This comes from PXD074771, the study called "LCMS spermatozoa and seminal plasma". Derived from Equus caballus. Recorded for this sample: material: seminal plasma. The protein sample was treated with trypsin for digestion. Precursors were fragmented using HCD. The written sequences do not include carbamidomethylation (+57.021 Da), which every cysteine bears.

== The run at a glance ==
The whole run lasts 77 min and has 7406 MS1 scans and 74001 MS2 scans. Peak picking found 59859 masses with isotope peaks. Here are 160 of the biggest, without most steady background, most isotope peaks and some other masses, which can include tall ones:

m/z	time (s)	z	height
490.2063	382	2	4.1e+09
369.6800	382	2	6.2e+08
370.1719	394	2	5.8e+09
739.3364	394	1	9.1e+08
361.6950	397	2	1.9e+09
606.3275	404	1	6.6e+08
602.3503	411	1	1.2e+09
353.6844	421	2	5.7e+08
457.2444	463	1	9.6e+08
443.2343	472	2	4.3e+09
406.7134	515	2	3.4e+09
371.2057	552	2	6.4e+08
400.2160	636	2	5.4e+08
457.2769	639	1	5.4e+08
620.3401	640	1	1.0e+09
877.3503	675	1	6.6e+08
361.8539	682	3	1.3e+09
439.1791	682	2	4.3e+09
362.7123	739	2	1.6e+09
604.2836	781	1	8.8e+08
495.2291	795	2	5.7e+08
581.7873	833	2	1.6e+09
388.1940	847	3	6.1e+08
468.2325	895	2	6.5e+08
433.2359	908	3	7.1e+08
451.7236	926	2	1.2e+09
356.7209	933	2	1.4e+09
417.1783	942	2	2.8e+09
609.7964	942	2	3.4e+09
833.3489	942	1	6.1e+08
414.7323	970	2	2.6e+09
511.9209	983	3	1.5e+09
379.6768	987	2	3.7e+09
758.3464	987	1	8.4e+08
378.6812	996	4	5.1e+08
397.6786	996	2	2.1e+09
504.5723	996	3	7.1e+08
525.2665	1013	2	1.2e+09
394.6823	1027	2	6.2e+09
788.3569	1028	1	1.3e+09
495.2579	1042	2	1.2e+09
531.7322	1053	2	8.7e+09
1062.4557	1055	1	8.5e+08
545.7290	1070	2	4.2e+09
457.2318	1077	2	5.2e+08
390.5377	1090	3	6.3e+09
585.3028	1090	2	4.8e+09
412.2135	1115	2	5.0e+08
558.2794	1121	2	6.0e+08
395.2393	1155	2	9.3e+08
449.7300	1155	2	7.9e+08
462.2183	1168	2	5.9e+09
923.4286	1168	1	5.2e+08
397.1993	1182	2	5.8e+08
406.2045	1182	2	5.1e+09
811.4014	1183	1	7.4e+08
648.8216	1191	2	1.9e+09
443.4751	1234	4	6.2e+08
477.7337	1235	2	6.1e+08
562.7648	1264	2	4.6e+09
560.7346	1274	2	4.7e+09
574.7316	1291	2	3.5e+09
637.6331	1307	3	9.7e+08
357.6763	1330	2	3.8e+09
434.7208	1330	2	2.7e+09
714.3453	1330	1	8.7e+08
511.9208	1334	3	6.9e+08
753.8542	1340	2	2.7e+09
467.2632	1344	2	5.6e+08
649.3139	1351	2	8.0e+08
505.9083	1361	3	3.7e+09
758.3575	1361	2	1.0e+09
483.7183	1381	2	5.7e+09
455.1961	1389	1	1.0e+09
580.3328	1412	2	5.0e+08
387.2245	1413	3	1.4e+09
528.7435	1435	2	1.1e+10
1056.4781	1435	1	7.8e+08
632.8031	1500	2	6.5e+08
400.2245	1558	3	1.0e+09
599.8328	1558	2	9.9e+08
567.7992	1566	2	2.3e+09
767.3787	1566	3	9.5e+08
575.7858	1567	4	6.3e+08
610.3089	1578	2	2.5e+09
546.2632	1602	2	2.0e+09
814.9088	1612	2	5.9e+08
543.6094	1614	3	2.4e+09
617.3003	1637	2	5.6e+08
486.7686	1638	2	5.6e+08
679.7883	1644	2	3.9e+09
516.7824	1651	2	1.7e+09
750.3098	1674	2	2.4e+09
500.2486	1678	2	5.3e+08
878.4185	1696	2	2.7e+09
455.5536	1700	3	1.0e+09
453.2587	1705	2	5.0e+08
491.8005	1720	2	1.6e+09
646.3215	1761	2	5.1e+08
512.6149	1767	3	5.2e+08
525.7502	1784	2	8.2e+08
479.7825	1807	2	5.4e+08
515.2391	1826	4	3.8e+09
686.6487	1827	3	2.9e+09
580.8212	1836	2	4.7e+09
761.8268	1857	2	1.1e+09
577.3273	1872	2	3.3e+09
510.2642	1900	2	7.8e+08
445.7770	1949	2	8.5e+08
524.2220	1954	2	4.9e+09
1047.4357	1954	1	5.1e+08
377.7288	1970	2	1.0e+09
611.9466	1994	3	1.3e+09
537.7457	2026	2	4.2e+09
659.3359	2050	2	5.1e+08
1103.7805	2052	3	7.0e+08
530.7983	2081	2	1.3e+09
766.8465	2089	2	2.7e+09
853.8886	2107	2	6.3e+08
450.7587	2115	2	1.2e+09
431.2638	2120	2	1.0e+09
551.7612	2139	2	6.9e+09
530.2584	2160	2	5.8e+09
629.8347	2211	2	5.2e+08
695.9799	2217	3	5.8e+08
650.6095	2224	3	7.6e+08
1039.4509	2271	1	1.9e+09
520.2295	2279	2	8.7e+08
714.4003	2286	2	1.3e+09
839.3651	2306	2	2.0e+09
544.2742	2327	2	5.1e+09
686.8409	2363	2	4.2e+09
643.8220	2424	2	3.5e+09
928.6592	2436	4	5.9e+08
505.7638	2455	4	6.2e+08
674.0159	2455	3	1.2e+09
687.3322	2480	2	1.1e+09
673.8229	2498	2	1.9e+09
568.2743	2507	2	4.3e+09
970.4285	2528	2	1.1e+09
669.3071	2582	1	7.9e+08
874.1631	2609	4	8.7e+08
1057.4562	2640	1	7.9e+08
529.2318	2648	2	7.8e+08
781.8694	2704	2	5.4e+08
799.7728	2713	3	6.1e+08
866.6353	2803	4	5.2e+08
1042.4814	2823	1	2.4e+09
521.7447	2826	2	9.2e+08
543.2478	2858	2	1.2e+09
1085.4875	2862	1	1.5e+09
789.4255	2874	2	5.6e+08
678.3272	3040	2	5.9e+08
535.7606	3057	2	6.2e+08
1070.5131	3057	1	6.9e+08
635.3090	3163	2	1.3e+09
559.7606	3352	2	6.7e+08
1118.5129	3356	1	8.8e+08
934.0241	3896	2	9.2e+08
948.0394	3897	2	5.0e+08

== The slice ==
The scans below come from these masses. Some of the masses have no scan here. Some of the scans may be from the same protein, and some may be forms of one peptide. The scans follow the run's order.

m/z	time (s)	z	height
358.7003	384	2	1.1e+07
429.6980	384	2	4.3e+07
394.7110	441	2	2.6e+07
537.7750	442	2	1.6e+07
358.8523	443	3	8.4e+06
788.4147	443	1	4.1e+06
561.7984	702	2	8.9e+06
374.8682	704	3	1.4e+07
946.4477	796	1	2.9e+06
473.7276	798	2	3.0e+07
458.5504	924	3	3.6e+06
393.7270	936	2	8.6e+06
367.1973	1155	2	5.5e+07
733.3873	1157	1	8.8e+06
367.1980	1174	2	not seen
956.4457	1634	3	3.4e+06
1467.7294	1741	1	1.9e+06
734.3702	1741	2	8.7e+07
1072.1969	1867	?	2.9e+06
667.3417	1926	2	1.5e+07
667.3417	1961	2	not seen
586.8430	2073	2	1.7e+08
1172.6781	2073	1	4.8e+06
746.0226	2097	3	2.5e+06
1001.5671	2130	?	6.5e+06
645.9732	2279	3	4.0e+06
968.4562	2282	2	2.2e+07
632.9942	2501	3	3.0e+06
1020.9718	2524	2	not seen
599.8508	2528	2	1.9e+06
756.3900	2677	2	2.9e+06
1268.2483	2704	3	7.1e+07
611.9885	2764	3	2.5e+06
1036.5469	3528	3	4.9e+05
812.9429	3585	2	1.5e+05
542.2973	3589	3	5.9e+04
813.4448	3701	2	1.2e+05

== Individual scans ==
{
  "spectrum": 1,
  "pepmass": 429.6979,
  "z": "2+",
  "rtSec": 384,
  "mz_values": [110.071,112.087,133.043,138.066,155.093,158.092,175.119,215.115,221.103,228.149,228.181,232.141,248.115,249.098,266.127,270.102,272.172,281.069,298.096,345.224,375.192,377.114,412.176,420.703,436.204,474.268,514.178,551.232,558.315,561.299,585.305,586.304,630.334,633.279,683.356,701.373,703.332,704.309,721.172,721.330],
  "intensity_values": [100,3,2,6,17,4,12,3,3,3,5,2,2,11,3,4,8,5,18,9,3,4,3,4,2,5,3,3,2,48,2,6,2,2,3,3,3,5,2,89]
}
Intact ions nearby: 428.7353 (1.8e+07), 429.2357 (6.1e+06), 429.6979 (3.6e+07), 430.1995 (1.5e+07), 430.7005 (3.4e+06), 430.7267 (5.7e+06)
Matched peaks: H immonium (110.071), R-NH3 immonium (112.087), C(cam) immonium (133.043), y1-NH3+ (158.092), y1+ (175.119), y2-NH3+ (215.115), y2+ (232.141), a2+ (270.102), b2+ (298.096), y3+ (345.224), int(CSE) (377.114), y4+ (474.268), y5+ (561.299), y6-NH3+ (704.309), y6+ (721.330)
Top candidate: HCSEIGR 99%

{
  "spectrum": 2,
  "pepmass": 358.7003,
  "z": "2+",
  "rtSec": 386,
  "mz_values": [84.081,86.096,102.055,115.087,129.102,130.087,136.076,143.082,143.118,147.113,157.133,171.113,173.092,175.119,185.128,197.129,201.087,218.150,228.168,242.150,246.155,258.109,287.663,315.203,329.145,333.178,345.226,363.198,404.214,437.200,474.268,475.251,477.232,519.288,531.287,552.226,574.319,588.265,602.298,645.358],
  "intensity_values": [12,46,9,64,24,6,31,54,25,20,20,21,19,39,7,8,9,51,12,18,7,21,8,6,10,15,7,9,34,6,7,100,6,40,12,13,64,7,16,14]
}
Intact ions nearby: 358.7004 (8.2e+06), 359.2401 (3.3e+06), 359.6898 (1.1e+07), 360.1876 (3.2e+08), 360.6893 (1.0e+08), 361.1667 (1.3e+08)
Matched peaks: K-NH3 immonium (84.081), a2+ (115.087), y1-H2O+ (129.102), y1-NH3+ (130.087), b2+ (143.082), int(AV-CO) (143.118), y1+ (147.113), int(AV) (171.113), y2+ (218.150), b3+ (242.150), int(AAD) (258.109), y6++ (287.663), int(AADA) (329.145), y3+ (333.178), y4+ (404.214), y5+ (475.251), y6+ (574.319), y7+ (645.358)
Top candidate: AAVAADAK 99%

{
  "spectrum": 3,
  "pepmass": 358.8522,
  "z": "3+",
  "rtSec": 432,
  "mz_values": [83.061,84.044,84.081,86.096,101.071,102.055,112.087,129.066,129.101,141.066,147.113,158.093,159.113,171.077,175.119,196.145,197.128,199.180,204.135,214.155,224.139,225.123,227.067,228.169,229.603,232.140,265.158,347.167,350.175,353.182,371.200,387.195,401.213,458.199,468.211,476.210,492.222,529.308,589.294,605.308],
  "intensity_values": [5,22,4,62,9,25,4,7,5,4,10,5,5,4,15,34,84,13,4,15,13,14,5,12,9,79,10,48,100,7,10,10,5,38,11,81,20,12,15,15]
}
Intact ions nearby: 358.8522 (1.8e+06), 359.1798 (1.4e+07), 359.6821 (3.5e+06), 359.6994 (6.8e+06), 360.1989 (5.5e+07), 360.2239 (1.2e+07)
Matched peaks: E-H2O immonium (84.044), K-NH3 immonium (84.081), a1+ (102.055), R-NH3 immonium (112.087), y1-H2O+ (129.101), y1+ (147.113), y4++ (265.158), p-NH3+++ (353.182), y6-H2O++ (371.200), y4+ (529.308)
Top candidate: ESVETPERK 85% / something unlisted 15%

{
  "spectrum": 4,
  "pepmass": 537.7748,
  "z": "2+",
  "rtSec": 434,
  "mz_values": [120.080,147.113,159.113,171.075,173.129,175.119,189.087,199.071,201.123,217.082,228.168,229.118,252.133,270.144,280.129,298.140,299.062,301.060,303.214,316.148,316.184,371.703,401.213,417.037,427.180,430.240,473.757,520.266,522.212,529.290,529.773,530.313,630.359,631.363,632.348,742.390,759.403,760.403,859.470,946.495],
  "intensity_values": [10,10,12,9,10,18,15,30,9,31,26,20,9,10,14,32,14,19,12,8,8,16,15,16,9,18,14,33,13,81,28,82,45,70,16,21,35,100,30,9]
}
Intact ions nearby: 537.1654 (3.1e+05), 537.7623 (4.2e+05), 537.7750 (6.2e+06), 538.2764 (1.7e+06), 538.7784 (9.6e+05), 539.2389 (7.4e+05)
Matched peaks: y1+ (147.113), a2+ (189.087), b2-H2O+ (199.071), b2+ (217.082), b3-H2O+ (298.140), y2+ (303.214), b3+ (316.148), b4-H2O+ (427.180), y5+ (630.359), y6+ (759.403)
Top candidate: ESVETPERK 99%

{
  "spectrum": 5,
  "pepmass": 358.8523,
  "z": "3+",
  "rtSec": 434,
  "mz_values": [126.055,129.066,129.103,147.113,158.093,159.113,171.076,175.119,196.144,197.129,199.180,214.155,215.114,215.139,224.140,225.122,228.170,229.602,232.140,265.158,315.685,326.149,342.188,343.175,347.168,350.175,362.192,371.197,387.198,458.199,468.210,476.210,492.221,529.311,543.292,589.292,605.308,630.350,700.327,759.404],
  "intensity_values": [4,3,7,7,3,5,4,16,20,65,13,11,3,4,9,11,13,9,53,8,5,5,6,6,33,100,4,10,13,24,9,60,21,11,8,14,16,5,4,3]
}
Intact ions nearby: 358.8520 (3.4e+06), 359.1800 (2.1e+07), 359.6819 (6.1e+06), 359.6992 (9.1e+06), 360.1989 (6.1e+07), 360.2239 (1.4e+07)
The same neutral mass as scan 4, at another charge and at about the same time. Recurring here: scan 4's y1+, y5+ and y6+.
Matched peaks: y1-H2O+ (129.103), y1+ (147.113), y4++ (265.158), y5++ (315.685), y6-H2O++ (371.197), y4+ (529.311), y5+ (630.350), y6+ (759.404)
Top candidate: ESVETPERK 90%

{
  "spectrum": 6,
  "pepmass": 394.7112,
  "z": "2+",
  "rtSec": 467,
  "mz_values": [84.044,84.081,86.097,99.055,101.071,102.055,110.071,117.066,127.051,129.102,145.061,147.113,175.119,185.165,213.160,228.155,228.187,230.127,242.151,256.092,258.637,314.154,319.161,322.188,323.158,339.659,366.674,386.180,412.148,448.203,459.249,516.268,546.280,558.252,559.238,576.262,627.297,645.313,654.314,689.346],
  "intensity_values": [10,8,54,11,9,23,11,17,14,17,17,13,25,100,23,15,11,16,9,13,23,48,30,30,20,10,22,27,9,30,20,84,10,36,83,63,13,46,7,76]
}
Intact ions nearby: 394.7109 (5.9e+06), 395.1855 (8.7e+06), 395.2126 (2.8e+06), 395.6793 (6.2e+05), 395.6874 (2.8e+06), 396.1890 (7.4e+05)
Matched peaks: E-H2O immonium (84.044), K-NH3 immonium (84.081), L/I immonium (86.097), Q immonium (101.071), E immonium (102.055), y1-H2O+ (129.102), y1+ (147.113), a2+ (185.165), b2+ (213.160), int(LQ) (242.151), y3+ (319.161), y4+ (448.203), y5-H2O+ (558.252), y5-NH3+ (559.238), y5+ (576.262), y6+ (689.346)
Top candidate: VLQEGDK 99%

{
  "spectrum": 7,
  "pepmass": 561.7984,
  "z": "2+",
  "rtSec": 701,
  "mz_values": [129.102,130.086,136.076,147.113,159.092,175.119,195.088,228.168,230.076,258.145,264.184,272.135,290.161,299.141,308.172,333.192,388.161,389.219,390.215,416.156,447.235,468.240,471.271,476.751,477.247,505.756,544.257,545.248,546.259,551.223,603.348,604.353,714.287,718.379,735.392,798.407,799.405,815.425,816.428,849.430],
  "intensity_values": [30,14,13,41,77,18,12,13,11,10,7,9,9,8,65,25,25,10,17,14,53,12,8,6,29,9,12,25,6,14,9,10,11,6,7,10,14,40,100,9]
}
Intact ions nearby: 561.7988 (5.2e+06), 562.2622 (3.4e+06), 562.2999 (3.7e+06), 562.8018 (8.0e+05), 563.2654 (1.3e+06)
Matched peaks: y1-H2O+ (129.102), y1-NH3+ (130.086), y1+ (147.113), y2-NH3+ (258.145), b3-H2O+ (290.161), b3+ (308.172), y3+ (389.219), y8-NH3++ (468.240), y8++ (476.751), y5+ (603.348), y6+ (718.379), y7-NH3+ (798.407), y7+ (815.425)
Top candidate: LGHPDTLNQK 99%

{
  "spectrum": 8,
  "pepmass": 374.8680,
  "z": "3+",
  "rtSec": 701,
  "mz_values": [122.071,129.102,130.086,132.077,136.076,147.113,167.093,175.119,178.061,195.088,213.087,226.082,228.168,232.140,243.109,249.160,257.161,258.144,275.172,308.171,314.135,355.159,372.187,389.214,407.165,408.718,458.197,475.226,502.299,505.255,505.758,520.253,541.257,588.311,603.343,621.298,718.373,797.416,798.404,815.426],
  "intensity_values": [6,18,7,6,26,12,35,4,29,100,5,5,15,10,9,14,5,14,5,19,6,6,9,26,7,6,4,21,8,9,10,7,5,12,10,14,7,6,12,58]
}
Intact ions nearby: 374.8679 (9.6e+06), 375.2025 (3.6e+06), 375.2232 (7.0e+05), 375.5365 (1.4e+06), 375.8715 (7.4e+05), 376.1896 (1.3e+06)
The same neutral mass as scan 7, in a different charge state and at about the same time. The peaks in common include that scan's b3+, y1+, y3+, y5+, y6+ and y7+.
Matched peaks: y1-H2O+ (129.102), y1-NH3+ (130.086), y1+ (147.113), y2-H2O+ (257.161), y2-NH3+ (258.144), y2+ (275.172), b3+ (308.171), int(PDT) (314.135), y3-NH3+ (372.187), y3+ (389.214), int(GHPD) (407.165), y4+ (502.299), y9++ (505.255), y9++ 13C (505.758), b5+ (520.253), y5+ (603.343), b6+ (621.298), y6+ (718.373), y7-H2O+ (797.416), y7-NH3+ (798.404), y7+ (815.426)
Top candidate: LGHPDTLNQK 99%

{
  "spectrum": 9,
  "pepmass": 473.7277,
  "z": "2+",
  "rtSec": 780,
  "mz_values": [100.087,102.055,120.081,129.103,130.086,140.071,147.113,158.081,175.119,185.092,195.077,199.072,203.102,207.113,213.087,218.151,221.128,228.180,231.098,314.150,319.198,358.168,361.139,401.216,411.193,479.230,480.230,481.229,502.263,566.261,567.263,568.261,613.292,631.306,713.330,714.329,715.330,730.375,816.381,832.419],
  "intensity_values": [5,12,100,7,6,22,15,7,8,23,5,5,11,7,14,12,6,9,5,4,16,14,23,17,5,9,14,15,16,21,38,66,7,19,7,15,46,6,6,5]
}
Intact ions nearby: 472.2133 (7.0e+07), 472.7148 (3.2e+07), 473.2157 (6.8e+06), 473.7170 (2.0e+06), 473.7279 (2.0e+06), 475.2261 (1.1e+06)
Against scan 4, this peptide measures about 128.09 Da lighter. Moved by the same mass: scan 4's y2+ to 175.119 (y1+ here), y5+ to 502.263 (y4+ here), y6+ to 631.306 (y5+ here).
Matched peaks: a1+ (102.055), y1+ (175.119), b2-H2O+ (199.072), y3+ (401.216), y4+ (502.263), y5-H2O+ (613.292), y5+ (631.306), y6+ (730.375)
Top candidate: ESVETPER 90%
Probably mixed in: ETFSCTAK, charge 2, m/z 472.21; its peaks: y1+ (147.113), y2+ (218.151), b2+ (231.098), y3+ (319.198), y4+ (479.230), y5+ (566.261), y6+ (713.330)

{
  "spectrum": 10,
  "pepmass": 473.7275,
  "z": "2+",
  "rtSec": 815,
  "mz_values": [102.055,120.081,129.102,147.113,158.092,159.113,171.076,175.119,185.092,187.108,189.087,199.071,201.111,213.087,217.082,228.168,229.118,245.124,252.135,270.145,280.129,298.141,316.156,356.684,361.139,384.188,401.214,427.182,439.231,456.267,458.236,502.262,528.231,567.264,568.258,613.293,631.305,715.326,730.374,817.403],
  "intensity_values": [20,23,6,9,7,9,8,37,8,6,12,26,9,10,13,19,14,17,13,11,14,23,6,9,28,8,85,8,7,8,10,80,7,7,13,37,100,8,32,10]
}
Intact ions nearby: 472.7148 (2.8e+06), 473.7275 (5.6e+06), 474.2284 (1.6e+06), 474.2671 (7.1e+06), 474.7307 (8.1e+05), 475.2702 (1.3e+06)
Same precursor as scan 9. The peaks in common include that scan's y1+, y3+, y4+, y5+ and y6+.
Matched peaks: a1+ (102.055), y1-NH3+ (158.092), int(SV-CO) (159.113), y1+ (175.119), int(SV) (187.108), a2+ (189.087), b2-H2O+ (199.071), b2+ (217.082), int(VE) (229.118), b3-H2O+ (298.141), y6-H2O++ (356.684), y3-NH3+ (384.188), y3+ (401.214), b4-H2O+ (427.182), y4+ (502.262), b5-H2O+ (528.231), y5-H2O+ (613.293), y5+ (631.305), y6+ (730.374), y7+ (817.403)
Top candidate: ESVETPER 99%

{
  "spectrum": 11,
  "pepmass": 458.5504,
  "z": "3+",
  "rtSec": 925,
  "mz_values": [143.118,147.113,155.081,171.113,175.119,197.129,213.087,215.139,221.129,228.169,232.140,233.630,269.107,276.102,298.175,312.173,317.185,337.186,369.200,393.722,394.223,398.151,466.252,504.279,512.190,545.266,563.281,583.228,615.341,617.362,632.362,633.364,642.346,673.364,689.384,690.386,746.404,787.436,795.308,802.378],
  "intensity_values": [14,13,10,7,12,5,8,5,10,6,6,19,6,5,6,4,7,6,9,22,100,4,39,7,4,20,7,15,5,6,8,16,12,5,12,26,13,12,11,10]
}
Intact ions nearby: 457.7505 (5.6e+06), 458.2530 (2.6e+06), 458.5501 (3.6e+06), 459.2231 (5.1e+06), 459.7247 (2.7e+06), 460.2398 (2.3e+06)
Matched peaks: y1+ (175.119), y4++ (233.630), b2+ (269.107), y3+ (369.200), b3+ (398.151), y4+ (466.252), b4+ (512.190), b5+ (583.228), b7+ (795.308)
Top candidate: MHENAPDLPGHR 99%

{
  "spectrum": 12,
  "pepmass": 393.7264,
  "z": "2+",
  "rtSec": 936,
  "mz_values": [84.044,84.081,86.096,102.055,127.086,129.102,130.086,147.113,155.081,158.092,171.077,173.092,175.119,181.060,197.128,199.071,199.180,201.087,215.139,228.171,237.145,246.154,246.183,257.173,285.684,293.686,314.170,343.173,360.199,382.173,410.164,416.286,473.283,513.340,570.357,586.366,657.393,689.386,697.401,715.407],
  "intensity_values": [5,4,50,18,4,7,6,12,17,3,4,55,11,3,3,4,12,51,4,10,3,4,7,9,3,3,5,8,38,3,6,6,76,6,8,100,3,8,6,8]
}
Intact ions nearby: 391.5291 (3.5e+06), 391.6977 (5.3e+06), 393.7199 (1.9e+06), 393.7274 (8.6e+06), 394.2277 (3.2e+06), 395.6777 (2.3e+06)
Matched peaks: E-H2O immonium (84.044), L/I immonium (86.096), E immonium (102.055), y1-NH3+ (158.092), a2+ (173.092), y1+ (175.119), b2+ (201.087), y4++ (237.145), y2+ (246.154), y5++ (293.686), b3+ (314.170), y3-NH3+ (343.173), y3+ (360.199), y4+ (473.283), y5+ (586.366), y6-H2O+ (697.401), y6+ (715.407)
Top candidate: AEIINAR 95%

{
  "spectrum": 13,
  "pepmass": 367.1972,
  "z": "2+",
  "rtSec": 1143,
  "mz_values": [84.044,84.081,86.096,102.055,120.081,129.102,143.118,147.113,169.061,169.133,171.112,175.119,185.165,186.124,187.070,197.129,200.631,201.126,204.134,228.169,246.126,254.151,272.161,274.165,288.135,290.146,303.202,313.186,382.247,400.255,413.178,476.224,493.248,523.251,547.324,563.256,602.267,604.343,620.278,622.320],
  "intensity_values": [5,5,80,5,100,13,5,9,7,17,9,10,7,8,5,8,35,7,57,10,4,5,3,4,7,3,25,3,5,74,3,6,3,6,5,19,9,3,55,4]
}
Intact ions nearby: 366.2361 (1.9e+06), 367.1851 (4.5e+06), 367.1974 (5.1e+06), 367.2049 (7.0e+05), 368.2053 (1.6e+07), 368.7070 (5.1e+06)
Matched peaks: E-H2O immonium (84.044), K-NH3 immonium (84.081), a1+ (102.055), F immonium (120.081), y1-H2O+ (129.102), y1+ (147.113), b2-H2O+ (169.061), int(PV-CO) (169.133), y2-H2O+ (186.124), b2+ (187.070), int(PV) (197.129), y4++ (200.631), y2+ (204.134), int(PVG) (254.151), y5++ (274.165), y3+ (303.202), y4-H2O+ (382.247), y4+ (400.255), b4-H2O+ (413.178), y5+ (547.324), y6+ (604.343)
Top candidate: EGFPVGK 99%

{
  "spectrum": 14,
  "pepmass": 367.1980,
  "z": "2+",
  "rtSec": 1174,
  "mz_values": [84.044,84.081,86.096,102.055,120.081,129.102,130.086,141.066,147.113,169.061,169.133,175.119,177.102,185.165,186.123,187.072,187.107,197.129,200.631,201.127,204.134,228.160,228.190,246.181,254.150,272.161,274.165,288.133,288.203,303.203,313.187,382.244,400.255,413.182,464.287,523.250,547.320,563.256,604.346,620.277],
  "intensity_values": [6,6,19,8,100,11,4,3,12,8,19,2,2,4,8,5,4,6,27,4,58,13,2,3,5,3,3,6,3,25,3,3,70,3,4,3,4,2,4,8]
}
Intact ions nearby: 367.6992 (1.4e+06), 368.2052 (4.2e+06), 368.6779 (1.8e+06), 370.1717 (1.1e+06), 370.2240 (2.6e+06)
Same precursor as scan 13. The peaks in common include scan 13's y1+, y2+, y3+, y4+, y4++, y5+, y5++ and y6+.
Matched peaks: E-H2O immonium (84.044), K-NH3 immonium (84.081), a1+ (102.055), F immonium (120.081), y1-H2O+ (129.102), y1-NH3+ (130.086), y1+ (147.113), b2-H2O+ (169.061), int(PV-CO) (169.133), y2-H2O+ (186.123), b2+ (187.072), y2-NH3+ (187.107), int(PV) (197.129), y4++ (200.631), y2+ (204.134), int(PVG) (254.150), y5++ (274.165), y3+ (303.203), y4-H2O+ (382.244), y4+ (400.255), b4-H2O+ (413.182), y5+ (547.320), y6+ (604.346)
Top candidate: EGFPVGK 99%

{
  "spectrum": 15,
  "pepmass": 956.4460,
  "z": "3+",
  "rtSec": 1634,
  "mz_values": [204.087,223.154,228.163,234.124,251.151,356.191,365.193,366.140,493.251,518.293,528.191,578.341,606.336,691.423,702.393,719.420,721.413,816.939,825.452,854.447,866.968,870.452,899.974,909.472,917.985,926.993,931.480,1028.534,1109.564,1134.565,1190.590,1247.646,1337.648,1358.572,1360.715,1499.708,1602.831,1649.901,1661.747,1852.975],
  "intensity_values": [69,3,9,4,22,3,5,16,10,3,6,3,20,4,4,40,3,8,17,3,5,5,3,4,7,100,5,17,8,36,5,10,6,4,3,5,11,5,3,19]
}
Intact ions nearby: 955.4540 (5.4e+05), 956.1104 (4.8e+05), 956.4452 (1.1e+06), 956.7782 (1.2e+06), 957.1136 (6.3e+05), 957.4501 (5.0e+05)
Matched peaks: HexNAc (204.087), a2+ (223.154), b2+ (251.151), int(NQL) (356.191), b3+ (365.193), HexHexNAc (366.140), b4+ (493.251), y4+ (518.293), Hex2HexNAc (528.191), a5+ (578.341), b5+ (606.336), a6+ (691.423), b6-NH3+ (702.393), b6+ (719.420), Y0++ (825.452), Y1++ (926.993), y8+ (931.480), Y2++ (1028.534), Y3++ (1109.564), Y4++ (1190.590), Y0+ (1649.901), Y1+ (1852.975)
Top candidate: LHNQLLPN[+1216.4229]TTTLER with an M+1 precursor 90%

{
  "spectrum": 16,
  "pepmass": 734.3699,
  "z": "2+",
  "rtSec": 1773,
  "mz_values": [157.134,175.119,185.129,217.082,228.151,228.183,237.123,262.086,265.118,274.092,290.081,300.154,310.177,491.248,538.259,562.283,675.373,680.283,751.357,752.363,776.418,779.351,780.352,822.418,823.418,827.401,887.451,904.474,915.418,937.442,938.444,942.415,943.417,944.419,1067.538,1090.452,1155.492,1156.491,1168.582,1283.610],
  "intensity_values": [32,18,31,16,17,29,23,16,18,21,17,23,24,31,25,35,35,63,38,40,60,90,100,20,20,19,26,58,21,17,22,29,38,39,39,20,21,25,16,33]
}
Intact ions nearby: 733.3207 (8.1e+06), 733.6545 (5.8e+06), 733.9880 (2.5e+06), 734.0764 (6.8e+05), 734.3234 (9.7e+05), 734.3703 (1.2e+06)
Matched peaks: a2+ (157.134), b2+ (185.129), b3+ (300.154), y5+ (491.248), y6+ (562.283), y7+ (675.373), y8+ (776.418), y9-NH3+ (887.451), y9+ (904.474), y10+ (1067.538), y11+ (1168.582), y12+ (1283.610)
Top candidate: LADTYQTLASEGAK 99%
Probably mixed in: RCESFVYTGCDGNLNNYK, charge 3, m/z 732.99; its peaks: y2+ (310.177), y4+ (538.259), b5+ (680.283), b6+ (779.351), y8+ (937.442), b7+ (942.415)

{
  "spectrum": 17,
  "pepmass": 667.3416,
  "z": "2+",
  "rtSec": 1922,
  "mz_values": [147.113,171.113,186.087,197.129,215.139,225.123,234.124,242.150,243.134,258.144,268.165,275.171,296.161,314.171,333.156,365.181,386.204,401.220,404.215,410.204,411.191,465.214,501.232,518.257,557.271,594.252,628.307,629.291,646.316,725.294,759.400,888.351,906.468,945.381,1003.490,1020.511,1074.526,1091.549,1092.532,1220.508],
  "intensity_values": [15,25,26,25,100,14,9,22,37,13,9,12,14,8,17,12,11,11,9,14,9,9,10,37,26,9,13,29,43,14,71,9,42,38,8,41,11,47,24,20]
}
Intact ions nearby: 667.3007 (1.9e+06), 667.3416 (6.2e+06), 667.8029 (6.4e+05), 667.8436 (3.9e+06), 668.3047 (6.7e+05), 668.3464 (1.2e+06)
Matched peaks: y1+ (147.113), int(AN) (186.087), a2+ (215.139), b2-H2O+ (225.123), int(LQ) (242.150), b2+ (243.134), y2-NH3+ (258.144), y2+ (275.171), b3-H2O+ (296.161), b3+ (314.171), int(ANF) (333.156), y3-H2O+ (386.204), y3+ (404.215), b4-H2O+ (410.204), b4-NH3+ (411.191), y4-NH3+ (501.232), y4+ (518.257), b5-H2O+ (557.271), y5-H2O+ (628.307), y5-NH3+ (629.291), y5+ (646.316), y6+ (759.400), y7+ (906.468), y8-NH3+ (1003.490), y8+ (1020.511), y9-NH3+ (1074.526), y9+ (1091.549)
Top candidate: ELANFLQNEQK 99%

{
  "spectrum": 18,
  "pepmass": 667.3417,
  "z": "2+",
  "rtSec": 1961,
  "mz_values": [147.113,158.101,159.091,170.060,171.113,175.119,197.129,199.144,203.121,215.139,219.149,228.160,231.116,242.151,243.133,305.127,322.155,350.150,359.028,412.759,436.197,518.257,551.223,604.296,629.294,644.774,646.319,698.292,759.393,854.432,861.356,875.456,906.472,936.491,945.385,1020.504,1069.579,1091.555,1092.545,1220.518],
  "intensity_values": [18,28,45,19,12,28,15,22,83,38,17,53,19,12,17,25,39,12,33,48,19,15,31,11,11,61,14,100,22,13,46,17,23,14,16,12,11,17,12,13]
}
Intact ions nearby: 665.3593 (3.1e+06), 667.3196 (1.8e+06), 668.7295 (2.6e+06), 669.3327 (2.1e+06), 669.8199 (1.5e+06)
The same precursor as scan 17. Shared peaks include that scan's b2+, y1+, y4+, y5+, y6+, y7+, y8+ and y9+.
Matched peaks: y1+ (147.113), a2+ (215.139), b2+ (243.133), y4+ (518.257), y5-NH3+ (629.294), y5+ (646.319), y6+ (759.393), y7+ (906.472), y8+ (1020.504), y9+ (1091.555)
Top candidate: ELANFLQNEQK 99%

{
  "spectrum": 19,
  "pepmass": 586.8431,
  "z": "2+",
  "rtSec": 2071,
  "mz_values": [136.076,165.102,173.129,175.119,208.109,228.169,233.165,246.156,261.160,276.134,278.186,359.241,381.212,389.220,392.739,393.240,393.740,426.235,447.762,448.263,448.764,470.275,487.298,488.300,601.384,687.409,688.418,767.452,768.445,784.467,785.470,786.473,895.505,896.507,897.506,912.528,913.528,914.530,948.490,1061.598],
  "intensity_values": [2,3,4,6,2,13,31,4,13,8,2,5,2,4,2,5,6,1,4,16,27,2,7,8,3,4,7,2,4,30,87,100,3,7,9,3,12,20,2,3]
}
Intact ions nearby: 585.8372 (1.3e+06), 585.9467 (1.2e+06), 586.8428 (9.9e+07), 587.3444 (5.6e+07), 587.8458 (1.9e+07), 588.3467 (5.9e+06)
Matched peaks: y1+ (175.119), a2+ (233.165), y2+ (246.156), b2+ (261.160), y3+ (359.241), b3+ (389.220), y7++ (392.739), int(QPSI) (426.235), y8-H2O++ (447.762), y4-NH3+ (470.275), y4+ (487.298), y6+ (687.409), y7+ (784.467), y8-NH3+ (895.505), y8+ (912.528)
Top candidate: LFQPSIQLAR 99%

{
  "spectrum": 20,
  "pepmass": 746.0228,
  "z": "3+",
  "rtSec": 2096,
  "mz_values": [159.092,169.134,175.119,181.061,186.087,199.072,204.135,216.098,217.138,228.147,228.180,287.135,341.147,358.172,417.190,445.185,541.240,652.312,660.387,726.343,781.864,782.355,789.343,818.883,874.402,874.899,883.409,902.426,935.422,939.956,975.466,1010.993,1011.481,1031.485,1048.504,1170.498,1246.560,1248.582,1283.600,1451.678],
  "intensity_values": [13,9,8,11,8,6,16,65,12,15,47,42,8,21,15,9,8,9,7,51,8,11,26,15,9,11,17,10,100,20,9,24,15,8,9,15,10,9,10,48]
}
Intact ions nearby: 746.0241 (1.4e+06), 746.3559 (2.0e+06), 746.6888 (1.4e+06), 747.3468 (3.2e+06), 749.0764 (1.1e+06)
Matched peaks: int(GQ) (186.087), b2-NH3+ (199.072), y2+ (204.135), b2+ (216.098), b3+ (287.135), b4-NH3+ (341.147), b4+ (358.172), y12++ (726.343), y13-NH3++ (781.864), y6+ (782.355), y14++ (818.883), y15-H2O++ (874.402), y15-NH3++ (874.899), y15++ (883.409), y17++ (975.466), y18++ (1010.993), y9+ (1170.498), y10+ (1283.600), y12+ (1451.678)
Top candidate: SQAAIEGQPALCEVFCRN[+0.9840]GK 98%

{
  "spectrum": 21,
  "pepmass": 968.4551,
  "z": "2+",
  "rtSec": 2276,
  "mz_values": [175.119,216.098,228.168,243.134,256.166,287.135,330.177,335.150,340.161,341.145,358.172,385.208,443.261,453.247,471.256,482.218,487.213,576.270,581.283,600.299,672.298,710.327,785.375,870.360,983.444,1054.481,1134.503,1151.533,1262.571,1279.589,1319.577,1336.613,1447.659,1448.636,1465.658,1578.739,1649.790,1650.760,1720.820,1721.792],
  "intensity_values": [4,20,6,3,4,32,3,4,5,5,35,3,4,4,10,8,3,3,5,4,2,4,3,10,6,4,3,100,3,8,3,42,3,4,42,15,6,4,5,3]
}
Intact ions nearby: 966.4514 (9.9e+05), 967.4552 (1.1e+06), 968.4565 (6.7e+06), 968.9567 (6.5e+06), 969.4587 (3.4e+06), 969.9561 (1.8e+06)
Relative to scan 20, the neutral mass is about 300.15 Da lighter. Recurring here: scan 20's b2+, b3+ and b4+. Shifted by that mass, divided by the ion's charge: that scan's y9+ to 870.360 (y6+ here), y10+ to 983.444 (y7+ here), y12+ to 1151.533 (y9+ here), y12++ to 576.270 (y9++ here).
Matched peaks: y1+ (175.119), b2+ (216.098), int(IE) (243.134), int(AAI) (256.166), b3+ (287.135), a4+ (330.177), y2+ (335.150), b4-H2O+ (340.161), b4-NH3+ (341.145), b4+ (358.172), int(AAIE) (385.208), a5+ (443.261), b5-H2O+ (453.247), b5+ (471.256), y3+ (482.218), y9++ (576.270), y4+ (581.283), b6+ (600.299), y5+ (710.327), b8+ (785.375), y6+ (870.360), y7+ (983.444), y8+ (1054.481), y9-NH3+ (1134.503), y9+ (1151.533), y10-NH3+ (1262.571), y10+ (1279.589), y11-NH3+ (1319.577), y11+ (1336.613), y12-NH3+ (1448.636), y12+ (1465.658), y13+ (1578.739), y14+ (1649.790), y15+ (1720.820)
Top candidate: SQAAIEGQPALCEVFCR 99%

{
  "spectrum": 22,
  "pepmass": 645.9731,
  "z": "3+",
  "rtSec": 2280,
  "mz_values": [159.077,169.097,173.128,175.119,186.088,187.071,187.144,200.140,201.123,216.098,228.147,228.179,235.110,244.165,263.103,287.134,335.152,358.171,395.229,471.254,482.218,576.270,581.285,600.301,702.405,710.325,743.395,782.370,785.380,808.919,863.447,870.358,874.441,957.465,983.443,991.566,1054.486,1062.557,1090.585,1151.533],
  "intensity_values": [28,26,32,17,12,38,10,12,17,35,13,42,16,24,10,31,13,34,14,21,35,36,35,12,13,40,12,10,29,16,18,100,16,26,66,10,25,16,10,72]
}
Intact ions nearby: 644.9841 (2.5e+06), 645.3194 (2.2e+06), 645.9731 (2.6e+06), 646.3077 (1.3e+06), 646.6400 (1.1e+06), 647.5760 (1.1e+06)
Same neutral mass as scan 21, in a different charge state and at about the same time. Recurring here: that scan's y3+, y4+, y5+, y6+, y7+, y8+, y9+ and y9++.
Matched peaks: int(EG-CO) (159.077), int(PA) (169.097), y1+ (175.119), int(GQ) (186.088), int(EG) (187.071), b2+ (216.098), b3+ (287.134), y2+ (335.152), b4+ (358.171), b5+ (471.254), y3+ (482.218), y9++ (576.270), y4+ (581.285), b6+ (600.301), y5+ (710.325), b8+ (785.380), y6+ (870.358), y7+ (983.443), y8+ (1054.486), y9+ (1151.533)
Top candidate: SQAAIEGQPALCEVFCR 99%

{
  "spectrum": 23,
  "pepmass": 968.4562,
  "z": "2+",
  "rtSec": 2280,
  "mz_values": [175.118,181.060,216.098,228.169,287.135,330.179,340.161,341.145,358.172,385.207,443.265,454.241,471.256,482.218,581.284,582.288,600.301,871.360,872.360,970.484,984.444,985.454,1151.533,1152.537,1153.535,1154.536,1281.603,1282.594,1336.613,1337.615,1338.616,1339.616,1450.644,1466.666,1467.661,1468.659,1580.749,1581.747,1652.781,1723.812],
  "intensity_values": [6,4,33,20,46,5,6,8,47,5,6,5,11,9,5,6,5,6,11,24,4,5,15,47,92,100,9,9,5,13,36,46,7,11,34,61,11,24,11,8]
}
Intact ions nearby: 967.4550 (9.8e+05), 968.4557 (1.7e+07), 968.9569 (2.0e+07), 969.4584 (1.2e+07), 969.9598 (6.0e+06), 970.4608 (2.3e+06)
The same neutral mass as scan 22, at another charge and at about the same time. The peaks in common include scan 22's b3+, b4+, b5+, b6+, y1+, y3+, y4+ and y9+.
Matched peaks: y1+ (175.118), b2+ (216.098), b3+ (287.135), a4+ (330.179), b4-H2O+ (340.161), b4-NH3+ (341.145), b4+ (358.172), int(AAIE) (385.207), a5+ (443.265), b5+ (471.256), y3+ (482.218), y4+ (581.284), b6-H2O+ (582.288), b6+ (600.301), y9+ (1151.533), y11+ (1336.613), b13-H2O+ (1337.615)
Top candidate: SQAAIEGQPALCEVFCR 99%

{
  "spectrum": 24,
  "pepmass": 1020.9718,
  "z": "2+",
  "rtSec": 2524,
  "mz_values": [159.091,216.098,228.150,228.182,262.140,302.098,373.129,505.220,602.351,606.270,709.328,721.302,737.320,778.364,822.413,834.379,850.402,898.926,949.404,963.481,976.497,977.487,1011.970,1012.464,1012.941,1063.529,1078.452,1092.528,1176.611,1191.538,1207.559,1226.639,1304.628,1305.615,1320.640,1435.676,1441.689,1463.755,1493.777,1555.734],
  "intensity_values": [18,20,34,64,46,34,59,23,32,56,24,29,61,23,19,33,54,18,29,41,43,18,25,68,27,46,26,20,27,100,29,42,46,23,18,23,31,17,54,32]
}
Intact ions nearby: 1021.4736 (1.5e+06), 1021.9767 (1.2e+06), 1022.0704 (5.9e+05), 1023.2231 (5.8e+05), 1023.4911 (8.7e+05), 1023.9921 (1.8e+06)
Matched peaks: int(TN) (216.098), y2+ (262.140), b3+ (302.098), b4+ (373.129), y4+ (505.220), y5+ (606.270), b13-H2O++ (709.328), y6+ (721.302), b7+ (737.320), y13++ (778.364), a8+ (822.413), y7+ (834.379), b8+ (850.402), y16++ (898.926), y8+ (949.404), b9+ (963.481), p-H2O++ (1011.970), p-NH3++ (1012.464), y9+ (1078.452), b10+ (1092.528), y10+ (1191.538), b11+ (1207.559), y11+ (1304.628), b12+ (1320.640), b13+ (1435.676), y12+ (1441.689), y13+ (1555.734)
Top candidate: DEGAINHILEDLDTNEDK 99%

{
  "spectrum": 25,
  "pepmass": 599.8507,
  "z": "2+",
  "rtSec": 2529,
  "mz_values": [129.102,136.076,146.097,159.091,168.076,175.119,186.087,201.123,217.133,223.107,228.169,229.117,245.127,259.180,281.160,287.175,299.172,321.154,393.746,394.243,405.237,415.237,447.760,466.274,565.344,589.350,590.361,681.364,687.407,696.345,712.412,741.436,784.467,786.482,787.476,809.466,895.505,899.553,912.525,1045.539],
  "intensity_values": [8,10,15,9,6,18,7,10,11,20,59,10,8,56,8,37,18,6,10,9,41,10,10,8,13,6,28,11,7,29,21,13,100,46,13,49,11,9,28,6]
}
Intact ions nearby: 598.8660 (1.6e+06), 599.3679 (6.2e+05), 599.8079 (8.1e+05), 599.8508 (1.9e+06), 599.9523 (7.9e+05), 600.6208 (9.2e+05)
Against scan 19, this peptide measures about 26.02 Da heavier. Recurring here: that scan's y1+, y6+, y7+ and y8+. Shifted by that mass: that scan's b2+ to 287.175, b3+ to 415.237.
Matched peaks: y1+ (175.119), a2+ (259.180), b2+ (287.175), b3+ (415.237), y8-H2O++ (447.760), y6+ (687.407), b6+ (712.412), y7+ (784.467), y8-NH3+ (895.505), y8+ (912.525)
Top candidate: [+26.0157]-LFQPSIQLAR 70% / something unlisted 30%

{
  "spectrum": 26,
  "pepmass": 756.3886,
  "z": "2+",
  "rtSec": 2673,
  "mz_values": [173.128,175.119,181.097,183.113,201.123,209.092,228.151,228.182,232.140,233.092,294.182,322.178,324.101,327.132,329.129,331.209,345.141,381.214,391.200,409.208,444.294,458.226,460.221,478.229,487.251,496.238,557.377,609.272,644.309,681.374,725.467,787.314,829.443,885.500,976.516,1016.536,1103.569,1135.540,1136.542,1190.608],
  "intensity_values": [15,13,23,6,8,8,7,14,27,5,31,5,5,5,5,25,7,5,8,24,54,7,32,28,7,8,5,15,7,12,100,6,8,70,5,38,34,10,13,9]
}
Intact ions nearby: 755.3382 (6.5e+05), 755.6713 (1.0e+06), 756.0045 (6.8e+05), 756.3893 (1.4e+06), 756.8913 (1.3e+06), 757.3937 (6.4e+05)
Matched peaks: int(LS-CO) (173.128), y1+ (175.119), a2+ (181.097), int(LS-H2O) (183.113), int(LS) (201.123), b2+ (209.092), y2+ (232.140), a3+ (294.182), b3+ (322.178), int(CPA) (329.129), y3+ (331.209), a4+ (381.214), b4-H2O+ (391.200), b4+ (409.208), y4+ (444.294), b5-H2O+ (478.229), b5+ (496.238), y5+ (557.377), b6-H2O+ (609.272), y7+ (725.467), b7+ (787.314), y8+ (885.500), y9+ (1016.536), y10+ (1103.569), y11+ (1190.608)
Top candidate: [-17.0265]-QPLSSMCPAIIVGR 99%

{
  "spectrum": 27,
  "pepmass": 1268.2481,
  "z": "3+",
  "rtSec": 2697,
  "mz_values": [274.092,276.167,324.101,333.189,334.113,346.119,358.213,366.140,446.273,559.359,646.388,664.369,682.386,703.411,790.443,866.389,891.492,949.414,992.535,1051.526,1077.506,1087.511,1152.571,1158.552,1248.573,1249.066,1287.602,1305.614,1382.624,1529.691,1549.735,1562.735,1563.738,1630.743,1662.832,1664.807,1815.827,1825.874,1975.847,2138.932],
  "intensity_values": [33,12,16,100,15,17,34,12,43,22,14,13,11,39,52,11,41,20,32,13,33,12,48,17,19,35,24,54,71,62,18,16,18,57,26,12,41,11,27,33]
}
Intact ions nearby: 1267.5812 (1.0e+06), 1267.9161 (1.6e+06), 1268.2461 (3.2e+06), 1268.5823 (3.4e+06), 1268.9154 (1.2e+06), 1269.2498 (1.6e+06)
Matched peaks: none
Top candidate: not identified

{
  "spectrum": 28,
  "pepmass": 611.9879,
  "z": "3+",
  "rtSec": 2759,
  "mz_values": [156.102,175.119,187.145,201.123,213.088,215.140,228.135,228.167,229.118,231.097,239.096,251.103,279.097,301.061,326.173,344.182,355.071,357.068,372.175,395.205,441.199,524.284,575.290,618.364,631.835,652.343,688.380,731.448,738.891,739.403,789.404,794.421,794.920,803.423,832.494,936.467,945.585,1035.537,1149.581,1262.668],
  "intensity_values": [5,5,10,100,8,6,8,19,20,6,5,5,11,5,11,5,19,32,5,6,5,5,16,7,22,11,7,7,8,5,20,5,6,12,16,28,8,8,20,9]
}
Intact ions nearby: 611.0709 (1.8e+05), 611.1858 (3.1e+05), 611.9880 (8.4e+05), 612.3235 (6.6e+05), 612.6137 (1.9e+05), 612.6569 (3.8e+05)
Matched peaks: y1+ (175.119), int(TI-CO) (187.145), a2+ (201.123), int(ET-H2O) (213.088), int(TI) (215.140), int(IN) (228.135), b2+ (229.118), int(ET) (231.097), int(YS) (251.103), int(LET-H2O) (326.173), int(LET) (344.182), y6++ (395.205), b4-H2O+ (441.199), y4+ (524.284), y9++ (575.290), y10++ (631.835), y5+ (652.343), y11++ (688.380), y6+ (789.404), y13-H2O++ (794.421), y13-NH3++ (794.920), y13++ (803.423), y7+ (936.467), y8+ (1035.537), y9+ (1149.581), y10+ (1262.668)
Top candidate: DLETIINVFHQYSVR 70% / DIETIINVFHQYSVR 30%
Leucine and isoleucine cannot be told apart here.

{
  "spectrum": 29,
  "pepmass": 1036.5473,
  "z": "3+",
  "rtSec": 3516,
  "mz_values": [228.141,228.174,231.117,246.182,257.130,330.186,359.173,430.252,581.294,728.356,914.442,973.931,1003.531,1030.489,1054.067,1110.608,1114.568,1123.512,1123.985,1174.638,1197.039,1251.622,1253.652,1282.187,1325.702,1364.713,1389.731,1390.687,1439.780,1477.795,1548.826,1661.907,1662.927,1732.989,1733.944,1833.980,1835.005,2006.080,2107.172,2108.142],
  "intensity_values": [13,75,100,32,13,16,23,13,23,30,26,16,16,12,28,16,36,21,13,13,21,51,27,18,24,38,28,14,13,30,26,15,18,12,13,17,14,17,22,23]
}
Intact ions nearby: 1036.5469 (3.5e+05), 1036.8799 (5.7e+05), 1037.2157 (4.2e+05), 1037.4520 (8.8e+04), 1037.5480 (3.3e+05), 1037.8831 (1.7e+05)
Matched peaks: b2+ (231.117), y2+ (246.182), b3+ (330.186), y5+ (581.294), y6+ (728.356), y7+ (914.442), y19++ (1054.067), y20++ (1110.608), y9+ (1114.568), y21++ (1174.638), y10+ (1251.622), y24++ (1282.187), y25++ (1325.702), y11+ (1364.713), y27++ (1389.731), y12+ (1477.795), y13+ (1548.826), y14+ (1661.907), y16+ (1833.980), y18+ (2006.080)
Top candidate: MVVGASGGTQITTATALAIIHSLWFGYDVK 99%

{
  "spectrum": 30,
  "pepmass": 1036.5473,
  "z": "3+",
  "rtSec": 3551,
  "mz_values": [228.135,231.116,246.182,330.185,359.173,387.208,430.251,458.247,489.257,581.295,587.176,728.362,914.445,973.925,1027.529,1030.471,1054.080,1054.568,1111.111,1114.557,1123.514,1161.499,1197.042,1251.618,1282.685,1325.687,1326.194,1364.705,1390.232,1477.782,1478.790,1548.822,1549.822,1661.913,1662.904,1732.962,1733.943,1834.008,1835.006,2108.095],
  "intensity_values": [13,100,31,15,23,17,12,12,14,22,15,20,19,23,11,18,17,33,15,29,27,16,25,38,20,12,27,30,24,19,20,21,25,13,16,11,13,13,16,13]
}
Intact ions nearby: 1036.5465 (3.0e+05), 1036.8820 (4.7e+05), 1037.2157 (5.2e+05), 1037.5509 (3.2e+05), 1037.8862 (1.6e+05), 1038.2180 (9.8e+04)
The same precursor as scan 29. Shared peaks include that scan's y10+, y11+, y12+, y13+, y14+, y16+, y19++ and y25++.
Matched peaks: int(VGA) (228.135), b2+ (231.116), y2+ (246.182), b3+ (330.185), b4+ (387.208), a5+ (430.251), b5+ (458.247), y5+ (581.295), y6+ (728.362), y7+ (914.445), y8+ (1027.529), y19++ (1054.080), y9+ (1114.557), y10+ (1251.618), y25++ (1325.687), y25++ 13C (1326.194), y11+ (1364.705), y12+ (1477.782), y12+ 13C (1478.790), y13+ (1548.822), y13+ 13C (1549.822), y14+ (1661.913), y14+ 13C (1662.904), y15+ (1732.962), y16+ (1834.008), y16+ 13C (1835.006)
Top candidate: MVVGASGGTQITTATALAIIHSLWFGYDVK 99%

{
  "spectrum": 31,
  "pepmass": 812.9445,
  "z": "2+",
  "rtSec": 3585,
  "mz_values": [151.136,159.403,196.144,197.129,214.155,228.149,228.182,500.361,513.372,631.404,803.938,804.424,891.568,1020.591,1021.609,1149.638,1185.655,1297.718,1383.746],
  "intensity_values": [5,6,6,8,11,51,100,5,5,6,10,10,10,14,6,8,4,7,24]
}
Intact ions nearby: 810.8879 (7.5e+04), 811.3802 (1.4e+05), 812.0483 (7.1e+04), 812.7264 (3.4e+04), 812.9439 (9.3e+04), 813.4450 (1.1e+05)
Matched peaks: a2+ (214.155), y4+ (500.361), y5+ (631.404), p-H2O++ (803.938), p-NH3++ (804.424), y7+ (891.568), y8+ (1020.591), y9+ (1149.638), y11+ (1383.746)
Top candidate: QLSFEEFIMLVIR 90%

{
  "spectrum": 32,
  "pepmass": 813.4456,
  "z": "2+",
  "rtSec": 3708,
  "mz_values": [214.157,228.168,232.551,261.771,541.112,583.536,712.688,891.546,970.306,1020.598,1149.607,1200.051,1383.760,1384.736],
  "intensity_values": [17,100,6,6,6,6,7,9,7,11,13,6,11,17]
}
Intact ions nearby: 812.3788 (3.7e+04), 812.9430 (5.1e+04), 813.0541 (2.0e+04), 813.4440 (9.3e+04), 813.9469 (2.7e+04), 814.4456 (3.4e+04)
Matched peaks: a2+ (214.157), y7+ (891.546), y8+ (1020.598), y11+ (1383.760)
Top candidate: QLSFEEFIMLVIR with an M+1 precursor 80% / something unlisted 20%

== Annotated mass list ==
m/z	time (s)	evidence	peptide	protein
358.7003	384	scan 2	AAVAADAK	Glutathione hydrolase (F7DXY0)
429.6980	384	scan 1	HCSEIGR	Glutathione hydrolase (F7DXY0)
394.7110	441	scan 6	VLQEGDK	Glutathione hydrolase (F7DXY0)
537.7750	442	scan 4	ESVETPERK	Glutathione hydrolase (F7DXY0)
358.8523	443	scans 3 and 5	ESVETPERK	Glutathione hydrolase (F7DXY0)
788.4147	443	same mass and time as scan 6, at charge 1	VLQEGDK	Glutathione hydrolase (F7DXY0)
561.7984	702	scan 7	LGHPDTLNQK	Protein S100-A9 (A0A9L0SI33)
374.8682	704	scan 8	LGHPDTLNQK	Protein S100-A9 (A0A9L0SI33)
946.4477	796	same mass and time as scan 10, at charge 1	ESVETPER	Glutathione hydrolase (F7DXY0)
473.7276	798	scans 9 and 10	ESVETPER	Glutathione hydrolase (F7DXY0)
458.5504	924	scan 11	MHENAPDLPGHR	Protein S100-A9 (A0A9L0SI33)
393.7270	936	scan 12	AEIINAR	Glutathione hydrolase (F7DXY0)
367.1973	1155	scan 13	EGFPVGK	Glutathione hydrolase (F7DXY0)
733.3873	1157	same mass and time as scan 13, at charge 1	EGFPVGK	Glutathione hydrolase (F7DXY0)
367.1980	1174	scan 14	EGFPVGK	Glutathione hydrolase (F7DXY0)
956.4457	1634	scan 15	LHNQLLPN[+1216.4229]TTTLER with an M+1 precursor	Glutathione hydrolase (F7DXY0)
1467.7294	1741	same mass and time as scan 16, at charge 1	LADTYQTLASEGAK	Glutathione hydrolase (F7DXY0)
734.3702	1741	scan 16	LADTYQTLASEGAK	Glutathione hydrolase (F7DXY0)
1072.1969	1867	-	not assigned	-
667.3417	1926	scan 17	ELANFLQNEQK	Protein S100-A9 (A0A9L0SI33)
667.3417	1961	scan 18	ELANFLQNEQK	Protein S100-A9 (A0A9L0SI33)
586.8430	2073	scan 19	LFQPSIQLAR	Glutathione hydrolase (F7DXY0)
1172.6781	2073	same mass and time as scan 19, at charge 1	LFQPSIQLAR	Glutathione hydrolase (F7DXY0)
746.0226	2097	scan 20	SQAAIEGQPALCEVFCRN[+0.9840]GK	Glutathione hydrolase (F7DXY0)
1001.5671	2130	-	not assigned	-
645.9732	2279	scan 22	SQAAIEGQPALCEVFCR	Glutathione hydrolase (F7DXY0)
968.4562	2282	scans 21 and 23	SQAAIEGQPALCEVFCR	Glutathione hydrolase (F7DXY0)
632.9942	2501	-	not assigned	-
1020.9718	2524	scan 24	DEGAINHILEDLDTNEDK	Protein S100-A9 (A0A9L0SI33)
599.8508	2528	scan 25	[+26.0157]-LFQPSIQLAR (uncertain)	Glutathione hydrolase (F7DXY0), if the peptide is right
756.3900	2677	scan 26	[-17.0265]-QPLSSMCPAIIVGR	Glutathione hydrolase (F7DXY0)
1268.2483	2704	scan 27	not assigned	-
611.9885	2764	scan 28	DLETIINVFHQYSVR (I or L uncertain)	Protein S100-A9 (A0A9L0SI33)
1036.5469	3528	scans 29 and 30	MVVGASGGTQITTATALAIIHSLWFGYDVK	Glutathione hydrolase (F7DXY0)
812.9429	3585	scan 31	QLSFEEFIMLVIR	Protein S100-A9 (A0A9L0SI33)
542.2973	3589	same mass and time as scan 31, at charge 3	QLSFEEFIMLVIR	Protein S100-A9 (A0A9L0SI33)
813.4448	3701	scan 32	QLSFEEFIMLVIR with an M+1 precursor (uncertain)	Protein S100-A9 (A0A9L0SI33), if the peptide is right

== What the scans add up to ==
- Scans 1, 2, 3, 4, 5, 6, 9, 10, 12, 13, 14, 15, 16, 19, 20, 21, 22, 23, 26, 29 and 30: 14 peptides of Glutathione hydrolase (F7DXY0). These scans cover residues 113-127, 173-179, 228-244, 253-279, 285-298, 373-381, 520-533, 539-568 and 576-589 of its 641 residues. Scan 25 may belong here too.
- Scans 7, 8, 11, 17, 18, 24, 28 and 31: 6 peptides of Protein S100-A9 (LOC100061598, A0A9L0SI33). These scans cover residues 31-55, 64-105 and 114-125 of its 176 residues. Scan 32 may belong here too.